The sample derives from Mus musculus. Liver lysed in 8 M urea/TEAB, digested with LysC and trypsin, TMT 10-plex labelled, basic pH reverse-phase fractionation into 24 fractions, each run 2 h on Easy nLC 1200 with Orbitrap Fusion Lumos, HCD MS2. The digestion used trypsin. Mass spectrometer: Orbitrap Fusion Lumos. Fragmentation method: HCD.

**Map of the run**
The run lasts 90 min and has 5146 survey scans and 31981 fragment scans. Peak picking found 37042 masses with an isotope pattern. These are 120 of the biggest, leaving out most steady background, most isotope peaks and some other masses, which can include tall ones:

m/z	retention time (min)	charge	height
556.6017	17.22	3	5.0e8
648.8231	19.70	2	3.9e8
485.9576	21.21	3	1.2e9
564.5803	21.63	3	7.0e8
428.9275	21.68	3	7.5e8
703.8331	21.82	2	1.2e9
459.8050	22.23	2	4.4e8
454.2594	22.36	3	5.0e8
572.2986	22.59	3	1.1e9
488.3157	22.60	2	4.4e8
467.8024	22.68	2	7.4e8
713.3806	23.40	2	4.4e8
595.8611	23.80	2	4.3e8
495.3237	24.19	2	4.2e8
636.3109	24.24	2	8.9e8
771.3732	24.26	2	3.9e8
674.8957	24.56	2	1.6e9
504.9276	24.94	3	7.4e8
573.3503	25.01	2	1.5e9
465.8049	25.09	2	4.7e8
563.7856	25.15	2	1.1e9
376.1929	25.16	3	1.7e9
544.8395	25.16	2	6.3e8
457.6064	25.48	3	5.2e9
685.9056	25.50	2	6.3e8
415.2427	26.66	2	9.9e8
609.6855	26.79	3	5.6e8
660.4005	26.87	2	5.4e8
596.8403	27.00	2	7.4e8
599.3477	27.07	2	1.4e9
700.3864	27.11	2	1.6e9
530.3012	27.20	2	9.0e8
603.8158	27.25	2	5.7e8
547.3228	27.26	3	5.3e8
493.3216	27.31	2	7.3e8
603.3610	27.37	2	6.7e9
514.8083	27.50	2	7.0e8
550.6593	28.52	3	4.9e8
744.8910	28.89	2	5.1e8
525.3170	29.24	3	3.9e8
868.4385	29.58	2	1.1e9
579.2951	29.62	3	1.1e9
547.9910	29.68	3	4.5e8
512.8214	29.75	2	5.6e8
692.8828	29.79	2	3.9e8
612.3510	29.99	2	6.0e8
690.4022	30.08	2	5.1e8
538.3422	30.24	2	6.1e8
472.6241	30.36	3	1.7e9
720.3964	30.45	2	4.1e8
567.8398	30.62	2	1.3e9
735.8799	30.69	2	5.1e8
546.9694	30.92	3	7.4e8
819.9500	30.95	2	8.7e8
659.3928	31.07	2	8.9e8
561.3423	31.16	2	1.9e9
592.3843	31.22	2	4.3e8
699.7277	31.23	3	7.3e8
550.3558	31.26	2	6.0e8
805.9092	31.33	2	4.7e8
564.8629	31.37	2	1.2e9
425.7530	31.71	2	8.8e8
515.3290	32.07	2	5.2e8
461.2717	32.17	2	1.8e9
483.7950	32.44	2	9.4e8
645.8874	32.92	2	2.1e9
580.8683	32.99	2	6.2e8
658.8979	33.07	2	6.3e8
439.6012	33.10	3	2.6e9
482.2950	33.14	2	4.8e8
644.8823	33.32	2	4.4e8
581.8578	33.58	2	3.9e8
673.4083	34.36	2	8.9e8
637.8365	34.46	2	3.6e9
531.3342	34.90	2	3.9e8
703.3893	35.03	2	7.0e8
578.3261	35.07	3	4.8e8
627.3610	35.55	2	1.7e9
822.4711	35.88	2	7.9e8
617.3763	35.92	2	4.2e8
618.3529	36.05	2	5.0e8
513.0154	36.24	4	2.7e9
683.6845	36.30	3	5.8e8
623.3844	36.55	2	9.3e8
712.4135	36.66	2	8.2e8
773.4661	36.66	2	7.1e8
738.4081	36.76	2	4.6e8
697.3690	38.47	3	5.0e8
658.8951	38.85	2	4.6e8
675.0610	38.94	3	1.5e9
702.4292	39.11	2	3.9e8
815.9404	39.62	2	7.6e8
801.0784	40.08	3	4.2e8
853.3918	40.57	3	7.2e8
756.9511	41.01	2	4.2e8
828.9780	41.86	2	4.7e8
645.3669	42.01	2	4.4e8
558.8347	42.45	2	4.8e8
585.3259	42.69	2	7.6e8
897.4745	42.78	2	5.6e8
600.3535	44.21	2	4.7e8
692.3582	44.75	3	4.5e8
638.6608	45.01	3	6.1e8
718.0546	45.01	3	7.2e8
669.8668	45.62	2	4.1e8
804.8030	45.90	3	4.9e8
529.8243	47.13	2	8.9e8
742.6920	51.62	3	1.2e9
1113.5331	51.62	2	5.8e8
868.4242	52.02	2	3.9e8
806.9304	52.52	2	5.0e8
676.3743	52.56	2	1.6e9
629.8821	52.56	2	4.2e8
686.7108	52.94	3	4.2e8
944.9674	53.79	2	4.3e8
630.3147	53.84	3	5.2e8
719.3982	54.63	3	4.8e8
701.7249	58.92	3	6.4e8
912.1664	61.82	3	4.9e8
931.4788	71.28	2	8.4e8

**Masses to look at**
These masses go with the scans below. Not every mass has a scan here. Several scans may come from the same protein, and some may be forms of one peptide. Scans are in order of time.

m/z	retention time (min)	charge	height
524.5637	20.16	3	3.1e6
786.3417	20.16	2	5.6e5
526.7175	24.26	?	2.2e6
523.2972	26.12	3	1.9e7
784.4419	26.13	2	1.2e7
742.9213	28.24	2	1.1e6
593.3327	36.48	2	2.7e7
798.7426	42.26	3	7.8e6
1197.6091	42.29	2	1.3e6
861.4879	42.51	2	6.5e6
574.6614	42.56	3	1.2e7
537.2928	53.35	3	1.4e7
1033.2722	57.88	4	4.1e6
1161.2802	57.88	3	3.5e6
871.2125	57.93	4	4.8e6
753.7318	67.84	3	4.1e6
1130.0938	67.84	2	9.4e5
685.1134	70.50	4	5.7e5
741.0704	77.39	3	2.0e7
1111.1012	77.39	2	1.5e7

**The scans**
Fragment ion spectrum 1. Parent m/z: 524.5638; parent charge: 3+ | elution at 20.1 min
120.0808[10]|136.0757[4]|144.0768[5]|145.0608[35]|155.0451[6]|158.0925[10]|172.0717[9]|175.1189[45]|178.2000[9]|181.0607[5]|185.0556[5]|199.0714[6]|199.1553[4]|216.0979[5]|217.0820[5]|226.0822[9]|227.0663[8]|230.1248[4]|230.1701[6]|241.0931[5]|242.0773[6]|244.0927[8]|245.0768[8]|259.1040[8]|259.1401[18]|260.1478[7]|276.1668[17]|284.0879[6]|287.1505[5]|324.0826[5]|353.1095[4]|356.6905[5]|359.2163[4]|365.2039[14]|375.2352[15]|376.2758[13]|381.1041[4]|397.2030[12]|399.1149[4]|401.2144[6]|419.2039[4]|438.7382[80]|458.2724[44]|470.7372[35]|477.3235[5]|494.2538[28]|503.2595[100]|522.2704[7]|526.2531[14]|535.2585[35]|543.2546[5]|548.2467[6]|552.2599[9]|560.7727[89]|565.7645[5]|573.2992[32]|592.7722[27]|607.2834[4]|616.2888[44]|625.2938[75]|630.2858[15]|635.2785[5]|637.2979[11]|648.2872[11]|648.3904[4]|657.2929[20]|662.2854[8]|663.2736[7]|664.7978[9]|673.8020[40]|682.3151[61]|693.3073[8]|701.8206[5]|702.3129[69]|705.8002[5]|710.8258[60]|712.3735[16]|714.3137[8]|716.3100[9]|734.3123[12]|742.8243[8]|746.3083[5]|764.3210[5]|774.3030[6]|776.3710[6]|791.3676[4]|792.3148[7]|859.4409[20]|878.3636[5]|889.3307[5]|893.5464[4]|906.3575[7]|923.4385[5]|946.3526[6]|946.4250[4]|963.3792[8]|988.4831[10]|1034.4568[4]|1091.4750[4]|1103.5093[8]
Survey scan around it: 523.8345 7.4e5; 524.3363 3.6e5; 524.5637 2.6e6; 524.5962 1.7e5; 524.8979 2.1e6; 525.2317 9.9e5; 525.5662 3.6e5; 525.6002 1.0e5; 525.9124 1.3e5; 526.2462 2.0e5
Identified fragments: 503.26 y8-CH4SO++, 560.77 y9-CH4SO++, 438.74 y7-CH4SO++, 625.29 y10-CH4SO++, 682.32 y11-CH4SO++, 710.83 y12-CH4SO++, 175.12 y1, 458.27 y4-CH4SO, 535.26 y8++, 145.06 b2, 470.74 y7++, 573.30 y5-CH4SO, 592.77 y9++, 657.29 y10++, 259.14 y2-NH3, 276.17 y2, 375.24 y3, 526.25 y8-H2O++, 365.20 y6-CH4SO++, 397.20 y6++, 734.31 y12-NH3++, 648.29 y10-H2O++, 637.30 y5, 158.09 y1-NH3, 120.08 immonium F, 259.10 b3, 742.82 y12++, 714.31 y11++, 522.27 y4, 548.25 internal DEFR, 776.37 y6-NH3, 242.08 b3-NH3, 705.80 y11-NH3++, 923.44 y7-NH3, 241.09 b3-H2O, 419.20 internal FRD
Candidate: SGNEDEFRDM(+15.99)VTR
Assignment confidence: 99%
Runners-up: nothing close

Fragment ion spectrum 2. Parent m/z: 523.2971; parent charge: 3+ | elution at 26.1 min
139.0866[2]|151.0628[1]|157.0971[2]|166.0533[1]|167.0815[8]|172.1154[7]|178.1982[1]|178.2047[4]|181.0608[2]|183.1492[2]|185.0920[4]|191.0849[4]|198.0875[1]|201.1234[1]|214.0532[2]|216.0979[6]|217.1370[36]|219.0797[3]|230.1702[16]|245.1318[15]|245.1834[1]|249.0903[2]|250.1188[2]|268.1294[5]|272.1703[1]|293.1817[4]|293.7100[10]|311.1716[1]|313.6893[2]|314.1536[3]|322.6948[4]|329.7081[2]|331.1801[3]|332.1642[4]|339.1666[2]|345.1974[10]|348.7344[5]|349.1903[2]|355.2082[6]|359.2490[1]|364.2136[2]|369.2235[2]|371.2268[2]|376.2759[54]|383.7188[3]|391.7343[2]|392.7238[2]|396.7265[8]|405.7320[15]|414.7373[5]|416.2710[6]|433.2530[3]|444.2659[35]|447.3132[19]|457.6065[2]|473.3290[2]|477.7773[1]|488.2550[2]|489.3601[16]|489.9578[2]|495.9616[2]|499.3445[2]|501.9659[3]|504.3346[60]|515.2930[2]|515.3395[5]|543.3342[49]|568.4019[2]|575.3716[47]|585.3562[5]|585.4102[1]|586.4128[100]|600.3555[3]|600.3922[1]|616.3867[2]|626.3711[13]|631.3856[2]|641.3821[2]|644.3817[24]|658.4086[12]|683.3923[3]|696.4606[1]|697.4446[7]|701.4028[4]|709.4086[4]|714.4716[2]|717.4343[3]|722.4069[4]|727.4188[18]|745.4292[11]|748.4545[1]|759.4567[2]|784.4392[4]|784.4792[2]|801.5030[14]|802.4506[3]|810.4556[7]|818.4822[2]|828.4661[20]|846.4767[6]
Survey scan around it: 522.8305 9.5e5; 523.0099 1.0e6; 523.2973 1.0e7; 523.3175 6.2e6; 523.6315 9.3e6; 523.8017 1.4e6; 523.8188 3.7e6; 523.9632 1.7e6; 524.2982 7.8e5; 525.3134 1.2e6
Identified fragments: 504.33 y3, 376.28 y1, 543.33 b3, 575.37 y4, 444.27 b2, 644.38 b4, 828.47 b6-H2O, 447.31 y2, 727.42 b5-H2O, 230.17 whole tag, 626.37 b4-H2O, 658.41 y5-CH4SO, 745.43 b5, 345.20 b1, 416.27 a2, 846.48 b6, 515.34 a3, 784.44 parent++, 191.08 internal M(+15.99)A-CO, 722.41 y5, 501.97 parent-CH4SO+++, 219.08 internal M(+15.99)A, 717.43 a5, 818.48 a6, 759.46 y6-CH4SO, 249.09 internal TM(+15.99), 616.39 a4, 359.25 y1-NH3, 201.12 internal VT
Candidate: (+229.16)-DVVTTTM(+15.99)AGAK(+229.16)
Assignment confidence: 99%
Runners-up: nothing close

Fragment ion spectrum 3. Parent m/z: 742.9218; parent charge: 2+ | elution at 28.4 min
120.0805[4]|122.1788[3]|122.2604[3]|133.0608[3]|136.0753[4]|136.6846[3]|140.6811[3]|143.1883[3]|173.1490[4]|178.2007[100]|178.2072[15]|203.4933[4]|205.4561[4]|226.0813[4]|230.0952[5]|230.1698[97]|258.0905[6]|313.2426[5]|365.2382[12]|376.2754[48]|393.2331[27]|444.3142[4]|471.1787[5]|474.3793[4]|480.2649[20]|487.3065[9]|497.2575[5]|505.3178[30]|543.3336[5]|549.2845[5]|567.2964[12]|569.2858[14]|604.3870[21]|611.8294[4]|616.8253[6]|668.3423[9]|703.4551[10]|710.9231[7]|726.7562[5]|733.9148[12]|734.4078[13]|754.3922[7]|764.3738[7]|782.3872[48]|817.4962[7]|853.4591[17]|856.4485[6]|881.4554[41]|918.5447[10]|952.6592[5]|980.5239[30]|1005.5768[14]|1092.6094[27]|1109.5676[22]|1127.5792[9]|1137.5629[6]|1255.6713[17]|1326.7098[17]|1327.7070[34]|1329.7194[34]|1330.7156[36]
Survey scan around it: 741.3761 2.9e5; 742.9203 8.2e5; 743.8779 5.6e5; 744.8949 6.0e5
Identified fragments: 230.17 whole tag, 782.39 b5, 376.28 y1, 881.46 b6, 980.52 b7, 505.32 y2, 1092.61 y8, 393.23 b1, 1109.57 b8, 604.39 y3, 480.26 b2, 853.46 a6, 1005.58 y7, 734.41 parent-NH3++, 567.30 b3, 733.91 parent-H2O++, 365.24 a1, 703.46 y4, 918.54 y6, 668.34 b4, 487.31 y2-H2O, 754.39 a5, 817.50 y5, 764.37 b5-H2O, 549.28 b3-H2O, 136.08 immonium Y
Candidate: (+229.16)-YSSTNVVEK(+229.16)
Assignment confidence: 99%
Runners-up: nothing close

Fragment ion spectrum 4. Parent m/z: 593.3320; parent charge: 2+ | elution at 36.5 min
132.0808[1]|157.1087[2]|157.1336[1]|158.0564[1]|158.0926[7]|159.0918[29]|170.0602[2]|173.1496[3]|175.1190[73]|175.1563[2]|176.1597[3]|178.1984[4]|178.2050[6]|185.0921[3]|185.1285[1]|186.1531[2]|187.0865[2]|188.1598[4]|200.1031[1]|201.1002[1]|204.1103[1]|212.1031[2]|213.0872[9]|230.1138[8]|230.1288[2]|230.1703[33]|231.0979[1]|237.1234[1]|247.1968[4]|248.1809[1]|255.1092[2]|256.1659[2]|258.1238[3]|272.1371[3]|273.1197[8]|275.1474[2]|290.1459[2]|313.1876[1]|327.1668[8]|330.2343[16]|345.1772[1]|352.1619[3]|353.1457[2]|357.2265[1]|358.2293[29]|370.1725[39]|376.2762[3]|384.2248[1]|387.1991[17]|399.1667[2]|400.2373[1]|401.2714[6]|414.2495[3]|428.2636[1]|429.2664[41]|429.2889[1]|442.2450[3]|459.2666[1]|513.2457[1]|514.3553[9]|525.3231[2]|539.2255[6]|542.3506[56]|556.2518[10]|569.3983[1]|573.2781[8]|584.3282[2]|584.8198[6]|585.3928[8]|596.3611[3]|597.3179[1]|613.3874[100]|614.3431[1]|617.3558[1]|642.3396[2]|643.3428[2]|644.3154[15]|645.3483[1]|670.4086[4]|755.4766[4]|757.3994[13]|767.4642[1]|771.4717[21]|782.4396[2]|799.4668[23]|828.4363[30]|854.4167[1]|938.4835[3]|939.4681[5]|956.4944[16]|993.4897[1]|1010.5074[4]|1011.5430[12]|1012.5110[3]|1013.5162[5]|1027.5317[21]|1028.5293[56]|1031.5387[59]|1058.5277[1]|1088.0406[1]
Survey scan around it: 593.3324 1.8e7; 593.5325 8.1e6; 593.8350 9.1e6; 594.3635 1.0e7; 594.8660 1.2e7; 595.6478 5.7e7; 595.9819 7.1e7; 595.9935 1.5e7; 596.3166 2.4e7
Identified fragments: 613.39 b4, 175.12 y1, 542.35 b3, 429.27 b2, 370.17 y3-NH3, 230.17 whole tag, 828.44 y7, 358.23 b1, 159.09 immonium W, 799.47 b5, 771.47 a5, 387.20 y3, 330.23 a1, 644.32 y5, 757.40 y6, 1011.54 b7, 556.25 y4-NH3, 514.36 a3, 213.09 internal PD, 573.28 y4, 273.12 y2-NH3, 585.39 a4, 158.09 y1-NH3, 401.27 a2, 584.82 parent-NH3++, 596.36 b4-NH3, 272.14 y2-H2O, 442.25 internal ALAW, 258.12 internal AW, 185.09 internal PD-CO, 584.33 parent-H2O++, 525.32 b3-NH3, 256.17 internal ALA, 157.11 y1-H2O, 230.13 internal AW-CO, 399.17 internal WPD, 290.15 y2, 782.44 b5-NH3, 185.13 internal AL, 157.13 internal AL-CO
Candidate: (+229.16)-QALAWPDR
Assignment confidence: 99%
Runners-up: nothing close

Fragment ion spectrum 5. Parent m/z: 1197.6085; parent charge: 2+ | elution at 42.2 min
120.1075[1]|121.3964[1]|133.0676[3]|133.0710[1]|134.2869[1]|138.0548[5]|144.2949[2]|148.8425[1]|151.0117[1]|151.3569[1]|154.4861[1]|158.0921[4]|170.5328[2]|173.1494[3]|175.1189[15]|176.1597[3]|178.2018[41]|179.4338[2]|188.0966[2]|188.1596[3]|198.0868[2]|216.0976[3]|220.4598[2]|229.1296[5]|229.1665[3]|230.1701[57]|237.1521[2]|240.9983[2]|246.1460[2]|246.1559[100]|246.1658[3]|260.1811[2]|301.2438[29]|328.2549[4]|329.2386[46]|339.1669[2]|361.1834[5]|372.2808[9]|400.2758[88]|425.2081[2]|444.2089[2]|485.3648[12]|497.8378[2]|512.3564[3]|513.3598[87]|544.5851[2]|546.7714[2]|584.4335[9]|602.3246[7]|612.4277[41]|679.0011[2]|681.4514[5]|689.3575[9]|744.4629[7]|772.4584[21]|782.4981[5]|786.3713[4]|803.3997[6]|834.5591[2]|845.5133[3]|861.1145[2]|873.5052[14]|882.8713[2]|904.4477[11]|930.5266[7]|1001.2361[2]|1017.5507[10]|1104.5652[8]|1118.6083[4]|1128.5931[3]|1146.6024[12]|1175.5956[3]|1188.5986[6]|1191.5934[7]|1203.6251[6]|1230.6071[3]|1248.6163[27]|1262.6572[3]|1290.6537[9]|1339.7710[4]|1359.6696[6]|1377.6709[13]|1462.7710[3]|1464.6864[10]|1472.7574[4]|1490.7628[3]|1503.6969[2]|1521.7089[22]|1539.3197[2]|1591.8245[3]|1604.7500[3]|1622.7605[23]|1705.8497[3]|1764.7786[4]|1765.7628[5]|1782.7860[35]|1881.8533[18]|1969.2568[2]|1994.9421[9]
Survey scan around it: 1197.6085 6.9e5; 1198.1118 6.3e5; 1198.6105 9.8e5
Identified fragments: 246.16 y2, 400.28 b2, 513.36 b3, 230.17 whole tag, 329.24 b1, 612.43 b4, 1782.79 y17, 301.24 a1, 1248.62 y12, 1622.76 y16, 1521.71 y15, 772.46 b5, 1881.85 y18, 175.12 y1, 873.51 b6, 1146.60 b9, 485.36 a3, 904.45 y8, 1464.69 y14, 1017.55 b8, 584.43 a4, 372.28 a2, 689.36 y6, 1994.94 y19, 1290.65 b11, 1104.57 y10, 744.46 a5, 930.53 b7, 1191.59 y11, 602.32 y5, 1203.63 b10, 803.40 y7, 1359.67 b12-H2O, 1188.60 parent-H2O++, 1765.76 y17-NH3, 361.18 y3, 229.13 y2-NH3, 786.37 y7-NH3, 1472.76 b13-H2O, 1118.61 a9, 158.09 y1-NH3, 1764.78 y17-H2O, 1490.76 b13, 1128.59 b9-H2O, 1262.66 a11, 1604.75 y16-H2O, 216.10 internal TN, 1705.85 b15, 1462.77 a13, 845.51 a6, 1591.82 b14, 1230.61 y12-H2O, 1503.70 y15-H2O, 444.21 internal SQLD, 198.09 internal TN-H2O
Candidate: (+229.16)-VALVC(+57.02)TGSEGSSITNSQLDAR
Assignment confidence: 99%
Runners-up: nothing close

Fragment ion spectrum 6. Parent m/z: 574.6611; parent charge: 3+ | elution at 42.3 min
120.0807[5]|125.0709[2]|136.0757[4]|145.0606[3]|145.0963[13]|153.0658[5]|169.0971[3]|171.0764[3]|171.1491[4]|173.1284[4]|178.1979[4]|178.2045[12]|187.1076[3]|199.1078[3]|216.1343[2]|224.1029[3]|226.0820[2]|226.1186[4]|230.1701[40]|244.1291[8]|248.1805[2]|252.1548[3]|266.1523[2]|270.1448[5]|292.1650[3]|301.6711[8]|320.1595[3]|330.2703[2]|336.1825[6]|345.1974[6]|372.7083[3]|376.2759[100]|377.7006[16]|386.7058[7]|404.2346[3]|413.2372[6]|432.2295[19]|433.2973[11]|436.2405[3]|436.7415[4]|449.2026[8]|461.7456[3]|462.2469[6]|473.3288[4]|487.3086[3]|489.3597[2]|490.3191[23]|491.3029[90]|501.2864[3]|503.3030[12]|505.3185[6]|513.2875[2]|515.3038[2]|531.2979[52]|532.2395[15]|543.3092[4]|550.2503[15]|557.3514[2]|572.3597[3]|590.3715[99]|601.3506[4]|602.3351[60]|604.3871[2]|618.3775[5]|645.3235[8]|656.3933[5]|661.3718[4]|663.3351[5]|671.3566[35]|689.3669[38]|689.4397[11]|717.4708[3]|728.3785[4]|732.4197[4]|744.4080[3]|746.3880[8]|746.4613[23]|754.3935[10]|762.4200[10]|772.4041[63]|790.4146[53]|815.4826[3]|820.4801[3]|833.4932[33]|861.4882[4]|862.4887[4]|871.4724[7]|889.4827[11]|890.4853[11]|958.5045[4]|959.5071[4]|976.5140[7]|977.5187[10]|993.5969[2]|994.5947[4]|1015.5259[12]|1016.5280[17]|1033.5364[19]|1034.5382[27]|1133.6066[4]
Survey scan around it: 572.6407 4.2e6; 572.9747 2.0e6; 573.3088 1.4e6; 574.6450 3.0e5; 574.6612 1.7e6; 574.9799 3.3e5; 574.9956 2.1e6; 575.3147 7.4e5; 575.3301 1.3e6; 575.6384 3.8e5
Identified fragments: 376.28 y1, 590.37 y3, 491.30 y2, 772.40 b6-H2O, 602.34 b4, 790.41 b6, 531.30 b3, 230.17 whole tag, 689.37 b5, 671.36 b5-H2O, 833.49 y6, 746.46 y5, 1033.54 b9, 432.23 b2, 1015.53 b9-H2O, 503.30 a3, 689.44 y4, 890.49 b7 M+1, 889.48 b7, 762.42 a6, 244.13 internal VSG, 976.51 b8, 871.47 b7-H2O, 345.20 b1, 959.51 b8-H2O M+1, 661.37 a5, 958.50 b8-H2O, 861.49 parent++, 226.12 internal VSG-H2O, 169.10 internal SV-H2O, 187.11 internal SV, 815.48 y6-H2O, 404.23 a2, 145.06 internal SG, 572.36 y3-H2O, 513.29 b3-H2O
Candidate: (+229.16)-DSVASTVSGVVDK(+229.16)
Assignment confidence: 99%
Runners-up: nothing close

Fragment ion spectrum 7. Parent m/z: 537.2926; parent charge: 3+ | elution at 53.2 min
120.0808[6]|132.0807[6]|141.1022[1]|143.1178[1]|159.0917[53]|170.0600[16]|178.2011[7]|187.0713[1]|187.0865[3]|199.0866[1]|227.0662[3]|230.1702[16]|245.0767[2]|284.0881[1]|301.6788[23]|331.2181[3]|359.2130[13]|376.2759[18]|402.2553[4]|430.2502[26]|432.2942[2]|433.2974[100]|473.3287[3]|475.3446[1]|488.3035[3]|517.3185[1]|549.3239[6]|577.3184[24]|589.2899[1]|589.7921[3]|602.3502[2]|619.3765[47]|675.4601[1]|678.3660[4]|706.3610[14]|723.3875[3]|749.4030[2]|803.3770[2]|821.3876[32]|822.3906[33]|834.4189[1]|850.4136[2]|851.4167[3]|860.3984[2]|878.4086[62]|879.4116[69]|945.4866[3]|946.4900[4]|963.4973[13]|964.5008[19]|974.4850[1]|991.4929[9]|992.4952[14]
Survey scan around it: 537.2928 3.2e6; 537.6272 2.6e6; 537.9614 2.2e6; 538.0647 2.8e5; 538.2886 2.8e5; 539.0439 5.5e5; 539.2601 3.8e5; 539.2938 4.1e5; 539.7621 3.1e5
Identified fragments: -
Candidate: unknown

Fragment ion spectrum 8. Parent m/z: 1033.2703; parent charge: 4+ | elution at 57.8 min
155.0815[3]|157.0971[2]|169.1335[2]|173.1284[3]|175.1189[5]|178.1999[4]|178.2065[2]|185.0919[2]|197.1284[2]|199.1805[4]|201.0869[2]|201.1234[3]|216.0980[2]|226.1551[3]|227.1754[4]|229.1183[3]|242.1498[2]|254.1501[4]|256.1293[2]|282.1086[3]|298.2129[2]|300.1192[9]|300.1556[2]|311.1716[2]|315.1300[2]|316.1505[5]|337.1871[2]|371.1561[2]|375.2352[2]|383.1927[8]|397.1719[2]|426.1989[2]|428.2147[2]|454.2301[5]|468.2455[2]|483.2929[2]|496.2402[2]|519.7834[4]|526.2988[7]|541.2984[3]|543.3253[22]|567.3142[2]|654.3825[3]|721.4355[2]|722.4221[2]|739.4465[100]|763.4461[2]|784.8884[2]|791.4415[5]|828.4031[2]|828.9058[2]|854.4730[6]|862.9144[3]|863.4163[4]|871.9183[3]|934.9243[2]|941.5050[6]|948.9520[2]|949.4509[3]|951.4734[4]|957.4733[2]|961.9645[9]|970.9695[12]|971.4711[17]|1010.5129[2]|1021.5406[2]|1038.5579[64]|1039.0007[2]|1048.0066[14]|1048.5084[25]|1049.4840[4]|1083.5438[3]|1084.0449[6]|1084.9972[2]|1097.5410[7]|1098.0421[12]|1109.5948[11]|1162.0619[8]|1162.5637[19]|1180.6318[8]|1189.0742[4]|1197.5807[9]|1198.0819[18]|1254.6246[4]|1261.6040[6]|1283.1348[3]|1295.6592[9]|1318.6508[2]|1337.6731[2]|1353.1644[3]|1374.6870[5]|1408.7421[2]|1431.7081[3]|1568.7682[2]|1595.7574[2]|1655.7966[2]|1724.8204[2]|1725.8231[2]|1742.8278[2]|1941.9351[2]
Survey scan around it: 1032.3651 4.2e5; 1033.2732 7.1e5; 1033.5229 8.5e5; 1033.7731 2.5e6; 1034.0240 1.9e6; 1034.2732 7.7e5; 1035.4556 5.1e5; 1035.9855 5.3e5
Identified fragments: 739.45 y7, 1038.56 y10, 1048.51 b19++ M+1, 543.33 y5, 1162.56 b21++ M+1, 1198.08 b22++ M+1, 971.47 b17++ M+1, 1048.01 b19++, 1098.04 b20++ M+1, 970.97 b17++, 1109.59 y11, 1197.58 b22++, 1295.66 y13, 300.12 internal PSD, 961.96 b17-H2O++, 383.19 internal SPTP, 1162.06 b21++, 1180.63 y12, 526.30 y5-NH3, 1097.54 b20++, 941.51 y9, 1261.60 b10, 854.47 y8, 175.12 y1, 454.23 internal PGVEA, 791.44 b7, 1374.69 b11, 316.15 internal SLD, 199.18 a2, 227.18 b2, 519.78 y10++, 254.15 internal PGV, 951.47 b8, 863.42 b15-H2O++ M+1, 1189.07 b22-NH3++, 1431.71 b12, 173.13 internal SL-CO, 282.11 internal PSD-H2O, 201.12 internal SL, 229.12 internal VE, 862.91 b15-H2O++, 155.08 internal PG, 871.92 b15++, 1353.16 b26-NH3++, 654.38 b6, 541.30 b5, 1725.82 b15-H2O M+1, 1742.83 b15, 1568.77 b13, 784.89 b13++, 157.10 internal GV, 496.24 internal PSDPV, 828.91 b14++ M+1, 428.21 internal LAEN, 256.13 internal TPG, 216.10 internal GAS, 169.13 internal PV-CO, 763.45 a7, 1655.80 b14, 1724.82 b15-H2O, 567.31 internal PGVEAL, 1039.00 b19-H2O++, 721.44 y7-H2O, 315.13 internal AEN, 300.16 internal VEA, 1021.54 y10-NH3, 375.24 y3, 298.21 b3, 397.17 internal PSDP, 1408.74 y14, 242.15 internal ALG, 371.16 internal APSD, 828.40 b14++, 201.09 internal AE, 185.09 internal SP, 722.42 y7-NH3, 197.13 internal PV
Candidate: LLAENIHC(+57.02)FYLGHSSPTPGVEALGASLDAAPSDPVPASLR
Assignment confidence: 99%
Runners-up: nothing close

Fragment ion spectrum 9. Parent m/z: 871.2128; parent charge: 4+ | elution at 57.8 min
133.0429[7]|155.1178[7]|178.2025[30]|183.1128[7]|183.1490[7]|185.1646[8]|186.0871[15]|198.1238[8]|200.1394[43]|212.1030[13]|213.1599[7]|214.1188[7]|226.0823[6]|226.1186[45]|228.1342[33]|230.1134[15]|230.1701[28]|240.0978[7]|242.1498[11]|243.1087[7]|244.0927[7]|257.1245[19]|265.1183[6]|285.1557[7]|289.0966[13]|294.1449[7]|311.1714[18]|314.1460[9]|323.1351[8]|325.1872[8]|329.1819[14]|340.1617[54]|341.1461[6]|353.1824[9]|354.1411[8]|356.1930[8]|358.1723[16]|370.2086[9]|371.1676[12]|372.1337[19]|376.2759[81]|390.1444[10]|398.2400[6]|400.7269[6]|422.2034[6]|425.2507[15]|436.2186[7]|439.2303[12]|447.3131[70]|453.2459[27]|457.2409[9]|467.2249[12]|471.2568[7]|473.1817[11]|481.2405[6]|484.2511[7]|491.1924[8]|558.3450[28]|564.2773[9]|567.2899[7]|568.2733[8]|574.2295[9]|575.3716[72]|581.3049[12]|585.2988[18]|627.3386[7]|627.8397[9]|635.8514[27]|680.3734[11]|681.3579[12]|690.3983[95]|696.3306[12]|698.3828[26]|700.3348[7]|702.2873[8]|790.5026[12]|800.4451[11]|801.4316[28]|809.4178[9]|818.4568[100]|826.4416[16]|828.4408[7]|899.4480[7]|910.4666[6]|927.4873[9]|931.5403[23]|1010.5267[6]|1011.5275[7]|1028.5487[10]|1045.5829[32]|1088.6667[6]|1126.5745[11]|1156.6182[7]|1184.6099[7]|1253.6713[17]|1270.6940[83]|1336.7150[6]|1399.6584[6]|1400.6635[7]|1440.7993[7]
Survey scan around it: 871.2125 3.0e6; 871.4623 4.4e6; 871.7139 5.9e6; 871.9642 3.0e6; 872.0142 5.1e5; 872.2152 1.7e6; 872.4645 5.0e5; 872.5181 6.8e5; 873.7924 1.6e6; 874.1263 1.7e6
Identified fragments: 818.46 y5, 690.40 y4, 1270.69 y9, 376.28 y1, 575.37 y3, 447.31 y2, 340.16 internal PQN, 226.12 internal PQ, 200.14 a2, 228.13 b2, 1045.58 y7, 801.43 y5-NH3, 230.17 whole tag, 558.35 y3-NH3, 635.85 y9++, 453.25 internal LPQN, 698.38 b6, 931.54 y6, 372.13 internal TC(+57.02)Q-H2O, 257.12 internal QQ, 585.30 b5, 311.17 b3-H2O, 1253.67 y9-NH3, 826.44 b7, 358.17 internal TQQ, 230.11 internal TQ, 186.09 internal NA, 329.18 b3, 289.10 internal C(+57.02)Q, 212.10 internal TQ-H2O, 371.17 internal NAQG, 681.36 b6-NH3, 581.30 internal PQNIQ, 439.23 b4-H2O, 696.33 internal PQNIQD, 680.37 b6-H2O, 800.45 y5-H2O, 242.15 internal QL, 390.14 internal TC(+57.02)Q, 809.42 b7-NH3, 627.84 y9-NH3++ M+1, 370.21 internal QQL, 927.49 b8, 314.15 internal NAQ, 457.24 b4, 568.27 b5-NH3, 356.19 internal QNI, 491.19 internal QTTC(+57.02), 198.12 internal PQ-CO, 185.16 internal VL-CO, 627.34 y9-NH3++, 567.29 b5-H2O, 285.16 internal VNA, 1440.80 y11, 243.11 internal QN, 1011.53 b9-H2O M+1, 244.09 internal QD, 471.26 internal LTQQ, 133.04 immonium C(cam), 1156.62 y8-NH3, 213.16 internal VL, 484.25 internal QNIQ, 1400.66 b12-H2O M+1, 214.12 internal VN, 1399.66 b12-H2O, 1010.53 b9-H2O, 400.73 y5-H2O++, 910.47 b8-NH3, 398.24 internal LVNA
Candidate: NLTQQLQTTC(+57.02)QTVLVNAQGLPQNIQDQAK(+229.16)
Assignment confidence: 99%
Runners-up: nothing close

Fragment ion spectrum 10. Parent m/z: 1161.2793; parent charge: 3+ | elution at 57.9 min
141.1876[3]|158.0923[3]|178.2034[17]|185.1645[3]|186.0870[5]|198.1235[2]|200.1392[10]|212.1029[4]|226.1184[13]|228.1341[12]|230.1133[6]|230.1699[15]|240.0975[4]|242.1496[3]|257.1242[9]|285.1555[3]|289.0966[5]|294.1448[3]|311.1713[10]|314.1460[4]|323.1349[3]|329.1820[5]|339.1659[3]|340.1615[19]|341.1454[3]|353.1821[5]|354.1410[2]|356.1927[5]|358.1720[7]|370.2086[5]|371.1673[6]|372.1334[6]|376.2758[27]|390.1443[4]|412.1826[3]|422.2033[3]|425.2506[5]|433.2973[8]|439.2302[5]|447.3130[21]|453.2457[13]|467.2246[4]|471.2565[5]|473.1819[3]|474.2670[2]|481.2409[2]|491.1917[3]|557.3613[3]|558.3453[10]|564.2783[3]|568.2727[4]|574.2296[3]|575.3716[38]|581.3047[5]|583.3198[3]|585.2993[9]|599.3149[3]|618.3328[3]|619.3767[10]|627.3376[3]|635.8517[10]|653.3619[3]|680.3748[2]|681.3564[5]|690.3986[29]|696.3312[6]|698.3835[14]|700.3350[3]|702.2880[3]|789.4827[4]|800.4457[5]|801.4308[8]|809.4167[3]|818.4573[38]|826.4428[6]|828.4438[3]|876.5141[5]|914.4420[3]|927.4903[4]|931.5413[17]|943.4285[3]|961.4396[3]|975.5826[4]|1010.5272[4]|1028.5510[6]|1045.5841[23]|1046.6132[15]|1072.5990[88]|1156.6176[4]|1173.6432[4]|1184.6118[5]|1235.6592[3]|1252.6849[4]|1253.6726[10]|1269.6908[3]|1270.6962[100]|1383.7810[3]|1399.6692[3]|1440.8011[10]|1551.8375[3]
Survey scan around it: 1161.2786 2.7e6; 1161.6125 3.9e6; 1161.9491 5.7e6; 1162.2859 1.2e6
Same neutral mass as scan 9, in a different charge state and at about the same time. Shared peaks include scan 9's y3, y4, y5, y6, y7, y9, y9++ and y11.
Identified fragments: 1270.70 y9, 575.37 y3, 818.46 y5, 690.40 y4, 376.28 y1, 1045.58 y7, 447.31 y2, 340.16 internal PQN, 931.54 y6, 230.17 whole tag, 698.38 b6, 453.25 internal LPQN, 226.12 internal PQ, 228.13 b2, 1253.67 y9-NH3, 558.35 y3-NH3, 311.17 b3-H2O, 200.14 a2, 635.85 y9++, 1440.80 y11, 585.30 b5, 257.12 internal QQ, 801.43 y5-NH3, 358.17 internal TQQ, 696.33 internal PQNIQD, 230.11 internal TQ, 826.44 b7, 372.13 internal TC(+57.02)Q-H2O, 371.17 internal NAQG, 439.23 b4-H2O, 289.10 internal C(+57.02)Q, 186.09 internal NA, 329.18 b3, 581.30 internal PQNIQ, 681.36 b6-NH3, 370.21 internal QQL, 356.19 internal QNI, 471.26 internal LTQQ, 800.45 y5-H2O, 1156.62 y8-NH3, 1252.68 y9-H2O, 390.14 internal TC(+57.02)Q, 568.27 b5-NH3, 927.49 b8, 1010.53 b9-H2O, 212.10 internal TQ-H2O, 314.15 internal NAQ, 1173.64 y8, 809.42 b7-NH3, 242.15 internal QL, 1383.78 y10, 491.19 internal QTTC(+57.02), 285.16 internal VNA, 627.34 y9-NH3++, 158.09 internal NA-CO, 557.36 y3-H2O, 1399.67 b12-H2O, 1551.84 y12-NH3, 680.37 b6-H2O, 198.12 internal PQ-CO
Candidate: NLTQQLQTTC(+57.02)QTVLVNAQGLPQNIQDQAK(+229.16)
Assignment confidence: 99%
Runners-up: nothing close

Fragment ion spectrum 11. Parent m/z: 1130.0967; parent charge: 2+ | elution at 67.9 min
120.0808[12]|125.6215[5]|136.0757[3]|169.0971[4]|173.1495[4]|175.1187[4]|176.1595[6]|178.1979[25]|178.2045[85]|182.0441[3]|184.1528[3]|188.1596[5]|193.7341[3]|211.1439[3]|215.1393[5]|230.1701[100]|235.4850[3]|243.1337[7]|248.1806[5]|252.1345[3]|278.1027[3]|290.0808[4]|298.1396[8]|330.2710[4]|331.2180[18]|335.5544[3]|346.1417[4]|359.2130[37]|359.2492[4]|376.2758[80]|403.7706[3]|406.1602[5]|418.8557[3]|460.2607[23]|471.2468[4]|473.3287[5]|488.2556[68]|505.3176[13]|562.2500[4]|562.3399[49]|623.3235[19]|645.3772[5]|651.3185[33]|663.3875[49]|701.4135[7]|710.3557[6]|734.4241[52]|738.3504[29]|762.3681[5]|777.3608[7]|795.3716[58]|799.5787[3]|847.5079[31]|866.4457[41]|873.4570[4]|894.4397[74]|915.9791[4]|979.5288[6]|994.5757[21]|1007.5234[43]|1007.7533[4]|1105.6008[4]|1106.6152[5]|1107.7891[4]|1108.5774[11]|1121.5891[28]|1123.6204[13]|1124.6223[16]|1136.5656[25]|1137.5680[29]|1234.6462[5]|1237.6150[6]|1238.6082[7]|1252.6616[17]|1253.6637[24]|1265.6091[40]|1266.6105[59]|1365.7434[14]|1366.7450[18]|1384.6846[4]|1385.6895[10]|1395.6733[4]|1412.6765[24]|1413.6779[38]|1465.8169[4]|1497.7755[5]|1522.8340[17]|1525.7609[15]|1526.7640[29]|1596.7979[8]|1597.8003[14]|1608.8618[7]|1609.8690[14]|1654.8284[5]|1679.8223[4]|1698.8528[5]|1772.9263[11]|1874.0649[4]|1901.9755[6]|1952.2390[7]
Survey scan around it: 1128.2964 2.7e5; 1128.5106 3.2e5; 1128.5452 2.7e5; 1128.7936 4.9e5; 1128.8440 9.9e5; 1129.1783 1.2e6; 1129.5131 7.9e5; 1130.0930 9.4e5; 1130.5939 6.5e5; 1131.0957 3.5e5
Identified fragments: 230.17 whole tag, 376.28 y1, 894.44 b6, 488.26 b2, 1266.61 b9 M+1, 795.37 b5, 734.42 y5, 663.39 y4, 562.34 y3, 1007.52 b7, 866.45 a6, 1265.61 b9, 1413.68 b10 M+1, 359.21 b1, 651.32 b3, 847.51 y6, 738.35 b4, 1137.57 b8 M+1, 1121.59 parent-NH3++, 1136.57 b8, 1412.68 b10, 1253.66 y9 M+1, 460.26 a2, 994.58 y7, 623.32 a3, 331.22 a1, 1366.75 y10 M+1, 1252.66 y9, 1124.62 y8 M+1, 1525.76 b11, 1597.80 b12 M+1, 1365.74 y10, 1123.62 y8, 505.32 y2, 120.08 immonium F, 1108.58 a8, 1596.80 b12, 243.13 internal IE, 777.36 b5-H2O, 1238.61 a9 M+1, 1608.86 y13, 1237.62 a9, 710.36 a4, 979.53 a7, 1497.78 a11, 215.14 internal IE-CO, 406.16 internal EEF, 1234.65 y9-H2O, 645.38 y4-H2O, 1384.68 a10, 471.25 internal VIEE, 1105.60 y8-H2O, 1679.82 b13-H2O, 359.25 y1-NH3, 136.08 immonium Y
Candidate: (+229.16)-EEYSGVIEEFLATGEK(+229.16)
Assignment confidence: 99%
Runners-up: nothing close

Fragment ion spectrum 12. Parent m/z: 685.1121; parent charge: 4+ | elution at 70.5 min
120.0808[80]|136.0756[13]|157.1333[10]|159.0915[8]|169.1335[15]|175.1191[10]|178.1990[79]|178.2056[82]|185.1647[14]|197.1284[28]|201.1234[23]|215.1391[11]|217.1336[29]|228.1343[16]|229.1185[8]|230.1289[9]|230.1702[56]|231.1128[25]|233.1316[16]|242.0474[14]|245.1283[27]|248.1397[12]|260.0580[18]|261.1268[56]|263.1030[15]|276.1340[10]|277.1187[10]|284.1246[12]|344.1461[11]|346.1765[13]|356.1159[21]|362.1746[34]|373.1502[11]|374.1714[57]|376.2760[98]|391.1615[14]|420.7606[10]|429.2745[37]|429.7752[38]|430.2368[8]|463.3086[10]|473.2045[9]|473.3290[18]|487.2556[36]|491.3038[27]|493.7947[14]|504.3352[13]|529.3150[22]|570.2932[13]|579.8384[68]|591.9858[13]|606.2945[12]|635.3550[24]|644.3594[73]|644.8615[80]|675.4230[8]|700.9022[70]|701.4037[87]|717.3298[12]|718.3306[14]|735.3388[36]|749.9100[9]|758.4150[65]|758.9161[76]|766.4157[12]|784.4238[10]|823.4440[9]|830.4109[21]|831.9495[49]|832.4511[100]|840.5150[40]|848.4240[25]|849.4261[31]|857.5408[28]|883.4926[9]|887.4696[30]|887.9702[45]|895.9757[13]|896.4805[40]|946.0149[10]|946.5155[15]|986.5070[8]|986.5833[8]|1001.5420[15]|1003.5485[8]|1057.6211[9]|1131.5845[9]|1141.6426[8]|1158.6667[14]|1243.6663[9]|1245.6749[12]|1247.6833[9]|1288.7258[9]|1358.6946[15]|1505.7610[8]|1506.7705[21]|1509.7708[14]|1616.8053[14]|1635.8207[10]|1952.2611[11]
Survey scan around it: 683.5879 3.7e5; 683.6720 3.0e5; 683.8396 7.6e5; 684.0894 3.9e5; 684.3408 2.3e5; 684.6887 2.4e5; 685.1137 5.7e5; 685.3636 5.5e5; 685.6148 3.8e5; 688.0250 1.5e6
Identified fragments: 376.28 y1, 701.40 y10++ M+1, 644.86 y9++ M+1, 120.08 immonium F, 758.92 y11++ M+1, 644.36 y9++, 700.90 y10++, 579.84 y8++, 758.42 y11++, 374.17 internal PFE, 261.13 b2, 230.17 whole tag, 831.95 y12++, 887.97 y13-NH3++ M+1, 840.52 y5-NH3, 429.78 y5++ M+1, 429.27 y5++, 487.26 internal PFEL, 735.34 b6, 362.17 b3, 887.47 y13-NH3++, 217.13 internal PF-CO, 857.54 y5, 197.13 b2-CH4SO, 245.13 internal PF, 491.30 y2, 848.42 b7, 635.36 y9-H2O++, 201.12 internal DI-CO, 529.32 y7++, 830.41 b7-H2O, 228.13 internal VQ, 233.13 a2, 263.10 internal FD, 493.79 y6++, 391.16 internal QFD, 1158.67 y8, 346.18 internal TPF, 895.98 y13++, 717.33 b6-H2O, 606.29 b5, 248.14 internal QF-CO, 215.14 internal LT, 277.12 internal FE, 276.13 internal QF, 420.76 y5-NH3++, 784.42 b7-CH4SO, 1057.62 y7, 823.44 y12-NH3++, 883.49 b8-CH4SO, 986.58 y6, 1141.64 y8-NH3, 229.12 internal DI
Candidate: M(+15.99)LTPFELVQFDIETAEPLRDK(+229.16)
Assignment confidence: 99%
Runners-up: nothing close

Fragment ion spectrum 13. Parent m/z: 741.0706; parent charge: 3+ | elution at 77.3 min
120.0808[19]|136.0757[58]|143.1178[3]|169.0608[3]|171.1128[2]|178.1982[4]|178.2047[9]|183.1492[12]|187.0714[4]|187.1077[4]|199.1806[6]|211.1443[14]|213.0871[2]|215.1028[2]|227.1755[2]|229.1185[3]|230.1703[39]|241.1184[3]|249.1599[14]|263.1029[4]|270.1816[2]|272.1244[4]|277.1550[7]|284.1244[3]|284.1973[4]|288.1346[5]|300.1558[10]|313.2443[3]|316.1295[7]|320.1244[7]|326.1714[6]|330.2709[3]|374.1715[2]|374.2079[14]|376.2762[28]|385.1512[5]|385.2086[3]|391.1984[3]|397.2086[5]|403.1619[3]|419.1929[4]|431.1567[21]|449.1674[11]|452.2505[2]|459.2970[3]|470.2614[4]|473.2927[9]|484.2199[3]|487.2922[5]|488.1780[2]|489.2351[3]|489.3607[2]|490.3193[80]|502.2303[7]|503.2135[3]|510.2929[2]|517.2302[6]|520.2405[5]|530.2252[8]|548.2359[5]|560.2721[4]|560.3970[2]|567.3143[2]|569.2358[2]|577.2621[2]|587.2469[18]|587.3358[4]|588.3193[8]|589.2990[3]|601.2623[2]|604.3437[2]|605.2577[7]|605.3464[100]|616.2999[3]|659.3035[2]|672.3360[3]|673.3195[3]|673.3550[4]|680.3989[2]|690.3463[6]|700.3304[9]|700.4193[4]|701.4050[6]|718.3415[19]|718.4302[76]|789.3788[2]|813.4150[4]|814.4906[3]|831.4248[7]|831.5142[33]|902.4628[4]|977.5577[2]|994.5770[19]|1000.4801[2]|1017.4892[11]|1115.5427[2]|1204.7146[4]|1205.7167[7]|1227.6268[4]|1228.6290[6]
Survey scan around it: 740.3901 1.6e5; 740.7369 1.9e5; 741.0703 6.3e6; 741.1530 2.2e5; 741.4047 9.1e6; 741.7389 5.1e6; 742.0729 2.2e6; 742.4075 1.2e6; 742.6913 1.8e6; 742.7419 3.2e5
Identified fragments: 605.35 y3, 490.32 y2, 718.43 y4, 136.08 immonium Y, 230.17 whole tag, 831.51 y5, 376.28 y1, 431.16 b4-H2O, 718.34 b7, 120.08 immonium F, 994.58 y6, 587.25 b6-H2O, 211.14 internal PL, 249.16 internal LY-CO, 374.21 internal PLY, 183.15 internal PL-CO, 1017.49 b10, 449.17 b4, 300.16 internal IAD, 700.33 b7-H2O, 473.29 y2-NH3, 588.32 y3-NH3, 530.23 b5-H2O, 605.26 b6, 277.16 internal LY, 831.42 b8, 316.13 b3-H2O, 320.12 internal GFD, 1205.72 y8 M+1, 690.35 a7, 1228.63 b12 M+1, 701.41 y4-NH3, 326.17 internal DPL, 199.18 internal II-CO, 548.24 b5, 520.24 a5, 397.21 internal IADP, 487.29 internal PLYI, 187.07 b2, 1204.71 y8, 272.12 internal DVG, 1227.63 b12, 263.10 internal FD, 587.34 y3-H2O, 700.42 y4-H2O, 284.20 internal GII, 187.11 internal DV-CO, 419.19 internal GFDV, 902.46 b9, 813.42 b8-H2O, 229.12 internal LD, 284.12 internal ADP, 385.21 internal DVGI, 489.24 internal DPLY, 169.06 b2-H2O, 814.49 y5-NH3, 143.12 internal GI-CO, 215.10 internal DV, 270.18 internal VGI, 171.11 internal GI, 577.26 a6, 977.56 y6-NH3, 227.18 internal II, 213.09 internal DP
Candidate: EGFDVGIIADPLYILDNK(+229.16)
Assignment confidence: 99%
Runners-up: nothing close

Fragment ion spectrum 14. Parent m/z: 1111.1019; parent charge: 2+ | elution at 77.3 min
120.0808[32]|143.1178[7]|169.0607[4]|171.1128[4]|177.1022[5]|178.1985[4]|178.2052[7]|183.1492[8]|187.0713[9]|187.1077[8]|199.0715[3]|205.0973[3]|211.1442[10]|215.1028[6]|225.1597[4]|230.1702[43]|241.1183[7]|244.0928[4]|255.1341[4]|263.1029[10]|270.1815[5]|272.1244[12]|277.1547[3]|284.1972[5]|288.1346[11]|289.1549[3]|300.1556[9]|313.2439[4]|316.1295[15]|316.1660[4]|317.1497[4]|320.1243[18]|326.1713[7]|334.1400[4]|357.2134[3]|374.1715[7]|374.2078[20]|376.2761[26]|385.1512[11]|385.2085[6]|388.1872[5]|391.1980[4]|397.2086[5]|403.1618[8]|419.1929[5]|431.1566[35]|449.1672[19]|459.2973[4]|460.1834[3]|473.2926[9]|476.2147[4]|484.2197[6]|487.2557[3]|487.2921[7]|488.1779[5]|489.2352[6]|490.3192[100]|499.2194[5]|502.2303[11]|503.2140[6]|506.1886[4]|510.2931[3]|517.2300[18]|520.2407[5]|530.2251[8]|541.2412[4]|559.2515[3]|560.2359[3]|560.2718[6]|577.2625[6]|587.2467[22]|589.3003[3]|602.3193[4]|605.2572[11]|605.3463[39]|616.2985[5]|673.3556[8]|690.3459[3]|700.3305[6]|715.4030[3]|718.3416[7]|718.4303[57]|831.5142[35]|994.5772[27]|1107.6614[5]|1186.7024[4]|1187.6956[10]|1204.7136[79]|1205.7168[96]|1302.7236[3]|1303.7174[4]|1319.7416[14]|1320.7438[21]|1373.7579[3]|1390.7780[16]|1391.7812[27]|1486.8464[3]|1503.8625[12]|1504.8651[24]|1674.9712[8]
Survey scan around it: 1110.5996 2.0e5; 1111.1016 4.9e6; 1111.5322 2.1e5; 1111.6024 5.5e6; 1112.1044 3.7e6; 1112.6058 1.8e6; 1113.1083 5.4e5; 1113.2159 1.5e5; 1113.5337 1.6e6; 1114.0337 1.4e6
The same neutral mass as scan 13, at another charge and at about the same time. The peaks in common include scan 13's b7, y1, y2, y3, y4, y5, y6 and y8.
Identified fragments: 490.32 y2, 1205.72 y8 M+1, 1204.71 y8, 718.43 y4, 230.17 whole tag, 605.35 y3, 431.16 b4-H2O, 831.51 y5, 120.08 immonium F, 994.58 y6, 1391.78 y10 M+1, 376.28 y1, 587.25 b6-H2O, 1320.74 y9 M+1, 374.21 internal PLY, 449.17 b4, 320.12 internal GFD, 1390.78 y10, 316.13 b3-H2O, 1319.74 y9, 272.12 internal DVG, 1503.86 y11, 605.26 b6, 1187.70 y8-NH3, 263.10 internal FD, 211.14 internal PL, 187.07 b2, 473.29 y2-NH3, 300.16 internal IAD, 530.23 b5-H2O, 187.11 internal DV-CO, 183.15 internal PL-CO, 487.29 internal PLYI, 718.34 b7, 326.17 internal DPL, 143.12 internal GI-CO, 577.26 a6, 215.10 internal DV, 700.33 b7-H2O, 489.24 internal DPLY, 385.21 internal DVGI, 177.10 internal GF-CO, 419.19 internal GFDV, 1107.66 y7, 397.21 internal IADP, 284.20 internal GII, 270.18 internal VGI, 171.11 internal GI, 1186.70 y8-H2O, 169.06 b2-H2O, 1303.72 y9-NH3 M+1, 334.14 b3, 277.15 internal LY, 205.10 internal GF, 1302.72 y9-NH3, 715.40 internal PLYILD, 690.35 a7, 1373.76 y10-NH3, 1486.85 y11-NH3
Candidate: EGFDVGIIADPLYILDNK(+229.16)
Assignment confidence: 99%
Runners-up: nothing close

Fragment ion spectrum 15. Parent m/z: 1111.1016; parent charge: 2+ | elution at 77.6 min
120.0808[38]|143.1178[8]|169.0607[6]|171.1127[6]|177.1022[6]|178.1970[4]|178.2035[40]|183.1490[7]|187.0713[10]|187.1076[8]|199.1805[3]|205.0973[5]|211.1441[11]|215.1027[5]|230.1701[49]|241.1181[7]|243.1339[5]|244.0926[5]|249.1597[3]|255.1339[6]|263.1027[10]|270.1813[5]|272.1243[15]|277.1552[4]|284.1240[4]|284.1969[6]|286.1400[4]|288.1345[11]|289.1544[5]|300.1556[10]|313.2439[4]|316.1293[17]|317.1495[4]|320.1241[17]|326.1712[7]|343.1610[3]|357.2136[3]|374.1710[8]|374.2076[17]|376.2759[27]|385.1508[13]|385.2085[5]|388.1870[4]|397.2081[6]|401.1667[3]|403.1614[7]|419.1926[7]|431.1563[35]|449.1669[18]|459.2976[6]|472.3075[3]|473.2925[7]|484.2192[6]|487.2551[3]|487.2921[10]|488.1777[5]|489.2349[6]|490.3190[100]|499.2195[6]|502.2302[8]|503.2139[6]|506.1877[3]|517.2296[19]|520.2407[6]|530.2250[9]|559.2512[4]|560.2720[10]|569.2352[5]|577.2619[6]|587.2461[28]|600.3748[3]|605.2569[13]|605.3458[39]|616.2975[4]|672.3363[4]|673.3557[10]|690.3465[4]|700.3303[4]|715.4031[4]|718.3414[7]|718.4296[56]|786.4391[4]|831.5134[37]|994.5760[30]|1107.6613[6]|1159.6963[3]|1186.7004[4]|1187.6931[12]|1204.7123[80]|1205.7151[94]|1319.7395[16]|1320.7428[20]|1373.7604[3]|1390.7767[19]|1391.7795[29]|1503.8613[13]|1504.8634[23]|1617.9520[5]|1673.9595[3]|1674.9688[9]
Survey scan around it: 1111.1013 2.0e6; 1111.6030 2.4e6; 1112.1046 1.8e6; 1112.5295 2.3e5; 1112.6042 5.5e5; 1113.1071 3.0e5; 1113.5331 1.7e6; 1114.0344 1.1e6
The same precursor as scan 14 and at about the same time. Shared peaks include that scan's y4, y5, y6, y7, y8, y9, y10 and y11.
Identified fragments: 490.32 y2, 1205.72 y8 M+1, 1204.71 y8, 718.43 y4, 230.17 whole tag, 605.35 y3, 120.08 immonium F, 831.51 y5, 431.16 b4-H2O, 994.58 y6, 1391.78 y10 M+1, 587.25 b6-H2O, 376.28 y1, 1504.86 y11 M+1, 1320.74 y9 M+1, 1390.78 y10, 449.17 b4, 374.21 internal PLY, 320.12 internal GFD, 316.13 b3-H2O, 1319.74 y9, 272.12 internal DVG, 1503.86 y11, 605.26 b6, 1187.69 y8-NH3, 211.14 internal PL, 300.16 internal IAD, 263.10 internal FD, 487.29 internal PLYI, 187.07 b2, 530.23 b5-H2O, 187.11 internal DV-CO, 143.12 internal GI-CO, 473.29 y2-NH3, 718.34 b7, 326.17 internal DPL, 419.19 internal GFDV, 183.15 internal PL-CO, 577.26 a6, 1107.66 y7, 177.10 internal GF-CO, 171.11 internal GI, 284.20 internal GII, 169.06 b2-H2O, 489.23 internal DPLY, 397.21 internal IADP, 205.10 internal GF, 385.21 internal DVGI, 215.10 internal DV, 270.18 internal VGI, 700.33 b7-H2O, 715.40 internal PLYILD, 690.35 a7, 1186.70 y8-H2O, 277.16 internal LY, 284.12 internal ADP, 1673.96 y13, 249.16 internal LY-CO, 1373.76 y10-NH3, 343.16 internal LDN, 472.31 y2-H2O, 600.37 internal PLYIL
Candidate: EGFDVGIIADPLYILDNK(+229.16)
Assignment confidence: 99%
Runners-up: nothing close

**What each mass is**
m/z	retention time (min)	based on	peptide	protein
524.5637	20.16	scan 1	SGNEDEFRDM(+15.99)VTR	Amy2a5
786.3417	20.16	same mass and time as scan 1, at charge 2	SGNEDEFRDM(+15.99)VTR	Amy2a5
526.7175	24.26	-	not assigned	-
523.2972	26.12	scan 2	(+229.16)-DVVTTTM(+15.99)AGAK(+229.16)	Plin2
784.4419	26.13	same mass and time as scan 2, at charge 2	(+229.16)-DVVTTTM(+15.99)AGAK(+229.16)	Plin2
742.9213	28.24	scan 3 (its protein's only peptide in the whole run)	(+229.16)-YSSTNVVEK(+229.16)	Bcap29 (rests on one peptide)
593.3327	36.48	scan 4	(+229.16)-QALAWPDR	Slc27a5
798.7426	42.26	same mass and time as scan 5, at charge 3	(+229.16)-VALVC(+57.02)TGSEGSSITNSQLDAR	Slc27a5
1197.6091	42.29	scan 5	(+229.16)-VALVC(+57.02)TGSEGSSITNSQLDAR	Slc27a5
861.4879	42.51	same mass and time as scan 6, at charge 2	(+229.16)-DSVASTVSGVVDK(+229.16)	Plin2
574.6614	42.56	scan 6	(+229.16)-DSVASTVSGVVDK(+229.16)	Plin2
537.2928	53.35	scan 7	not assigned	-
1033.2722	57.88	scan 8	LLAENIHC(+57.02)FYLGHSSPTPGVEALGASLDAAPSDPVPASLR	Slc27a5
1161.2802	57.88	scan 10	NLTQQLQTTC(+57.02)QTVLVNAQGLPQNIQDQAK(+229.16)	Plin2
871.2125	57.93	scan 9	NLTQQLQTTC(+57.02)QTVLVNAQGLPQNIQDQAK(+229.16)	Plin2
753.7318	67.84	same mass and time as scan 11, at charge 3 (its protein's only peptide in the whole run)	(+229.16)-EEYSGVIEEFLATGEK(+229.16)	Rnpep (rests on one peptide)
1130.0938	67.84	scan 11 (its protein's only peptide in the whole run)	(+229.16)-EEYSGVIEEFLATGEK(+229.16)	Rnpep (rests on one peptide)
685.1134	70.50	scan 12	M(+15.99)LTPFELVQFDIETAEPLRDK(+229.16)	Slc27a5
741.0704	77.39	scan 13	EGFDVGIIADPLYILDNK(+229.16)	Slc27a5
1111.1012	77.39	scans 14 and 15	EGFDVGIIADPLYILDNK(+229.16)	Slc27a5

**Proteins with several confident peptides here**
- Scans 2, 6, 9 and 10: 3 peptides of Perilipin-2 (Plin2, P43883). These scans cover residues 117-140 and 314-342 of its 425 residues.
- Scans 4, 5, 8, 12, 13, 14 and 15: 5 peptides of Long-chain fatty acid transport protein 5 (Slc27a5, Q4LDG0). These scans cover residues 122-150, 241-280, 459-479 and 650-667 of its 689 residues.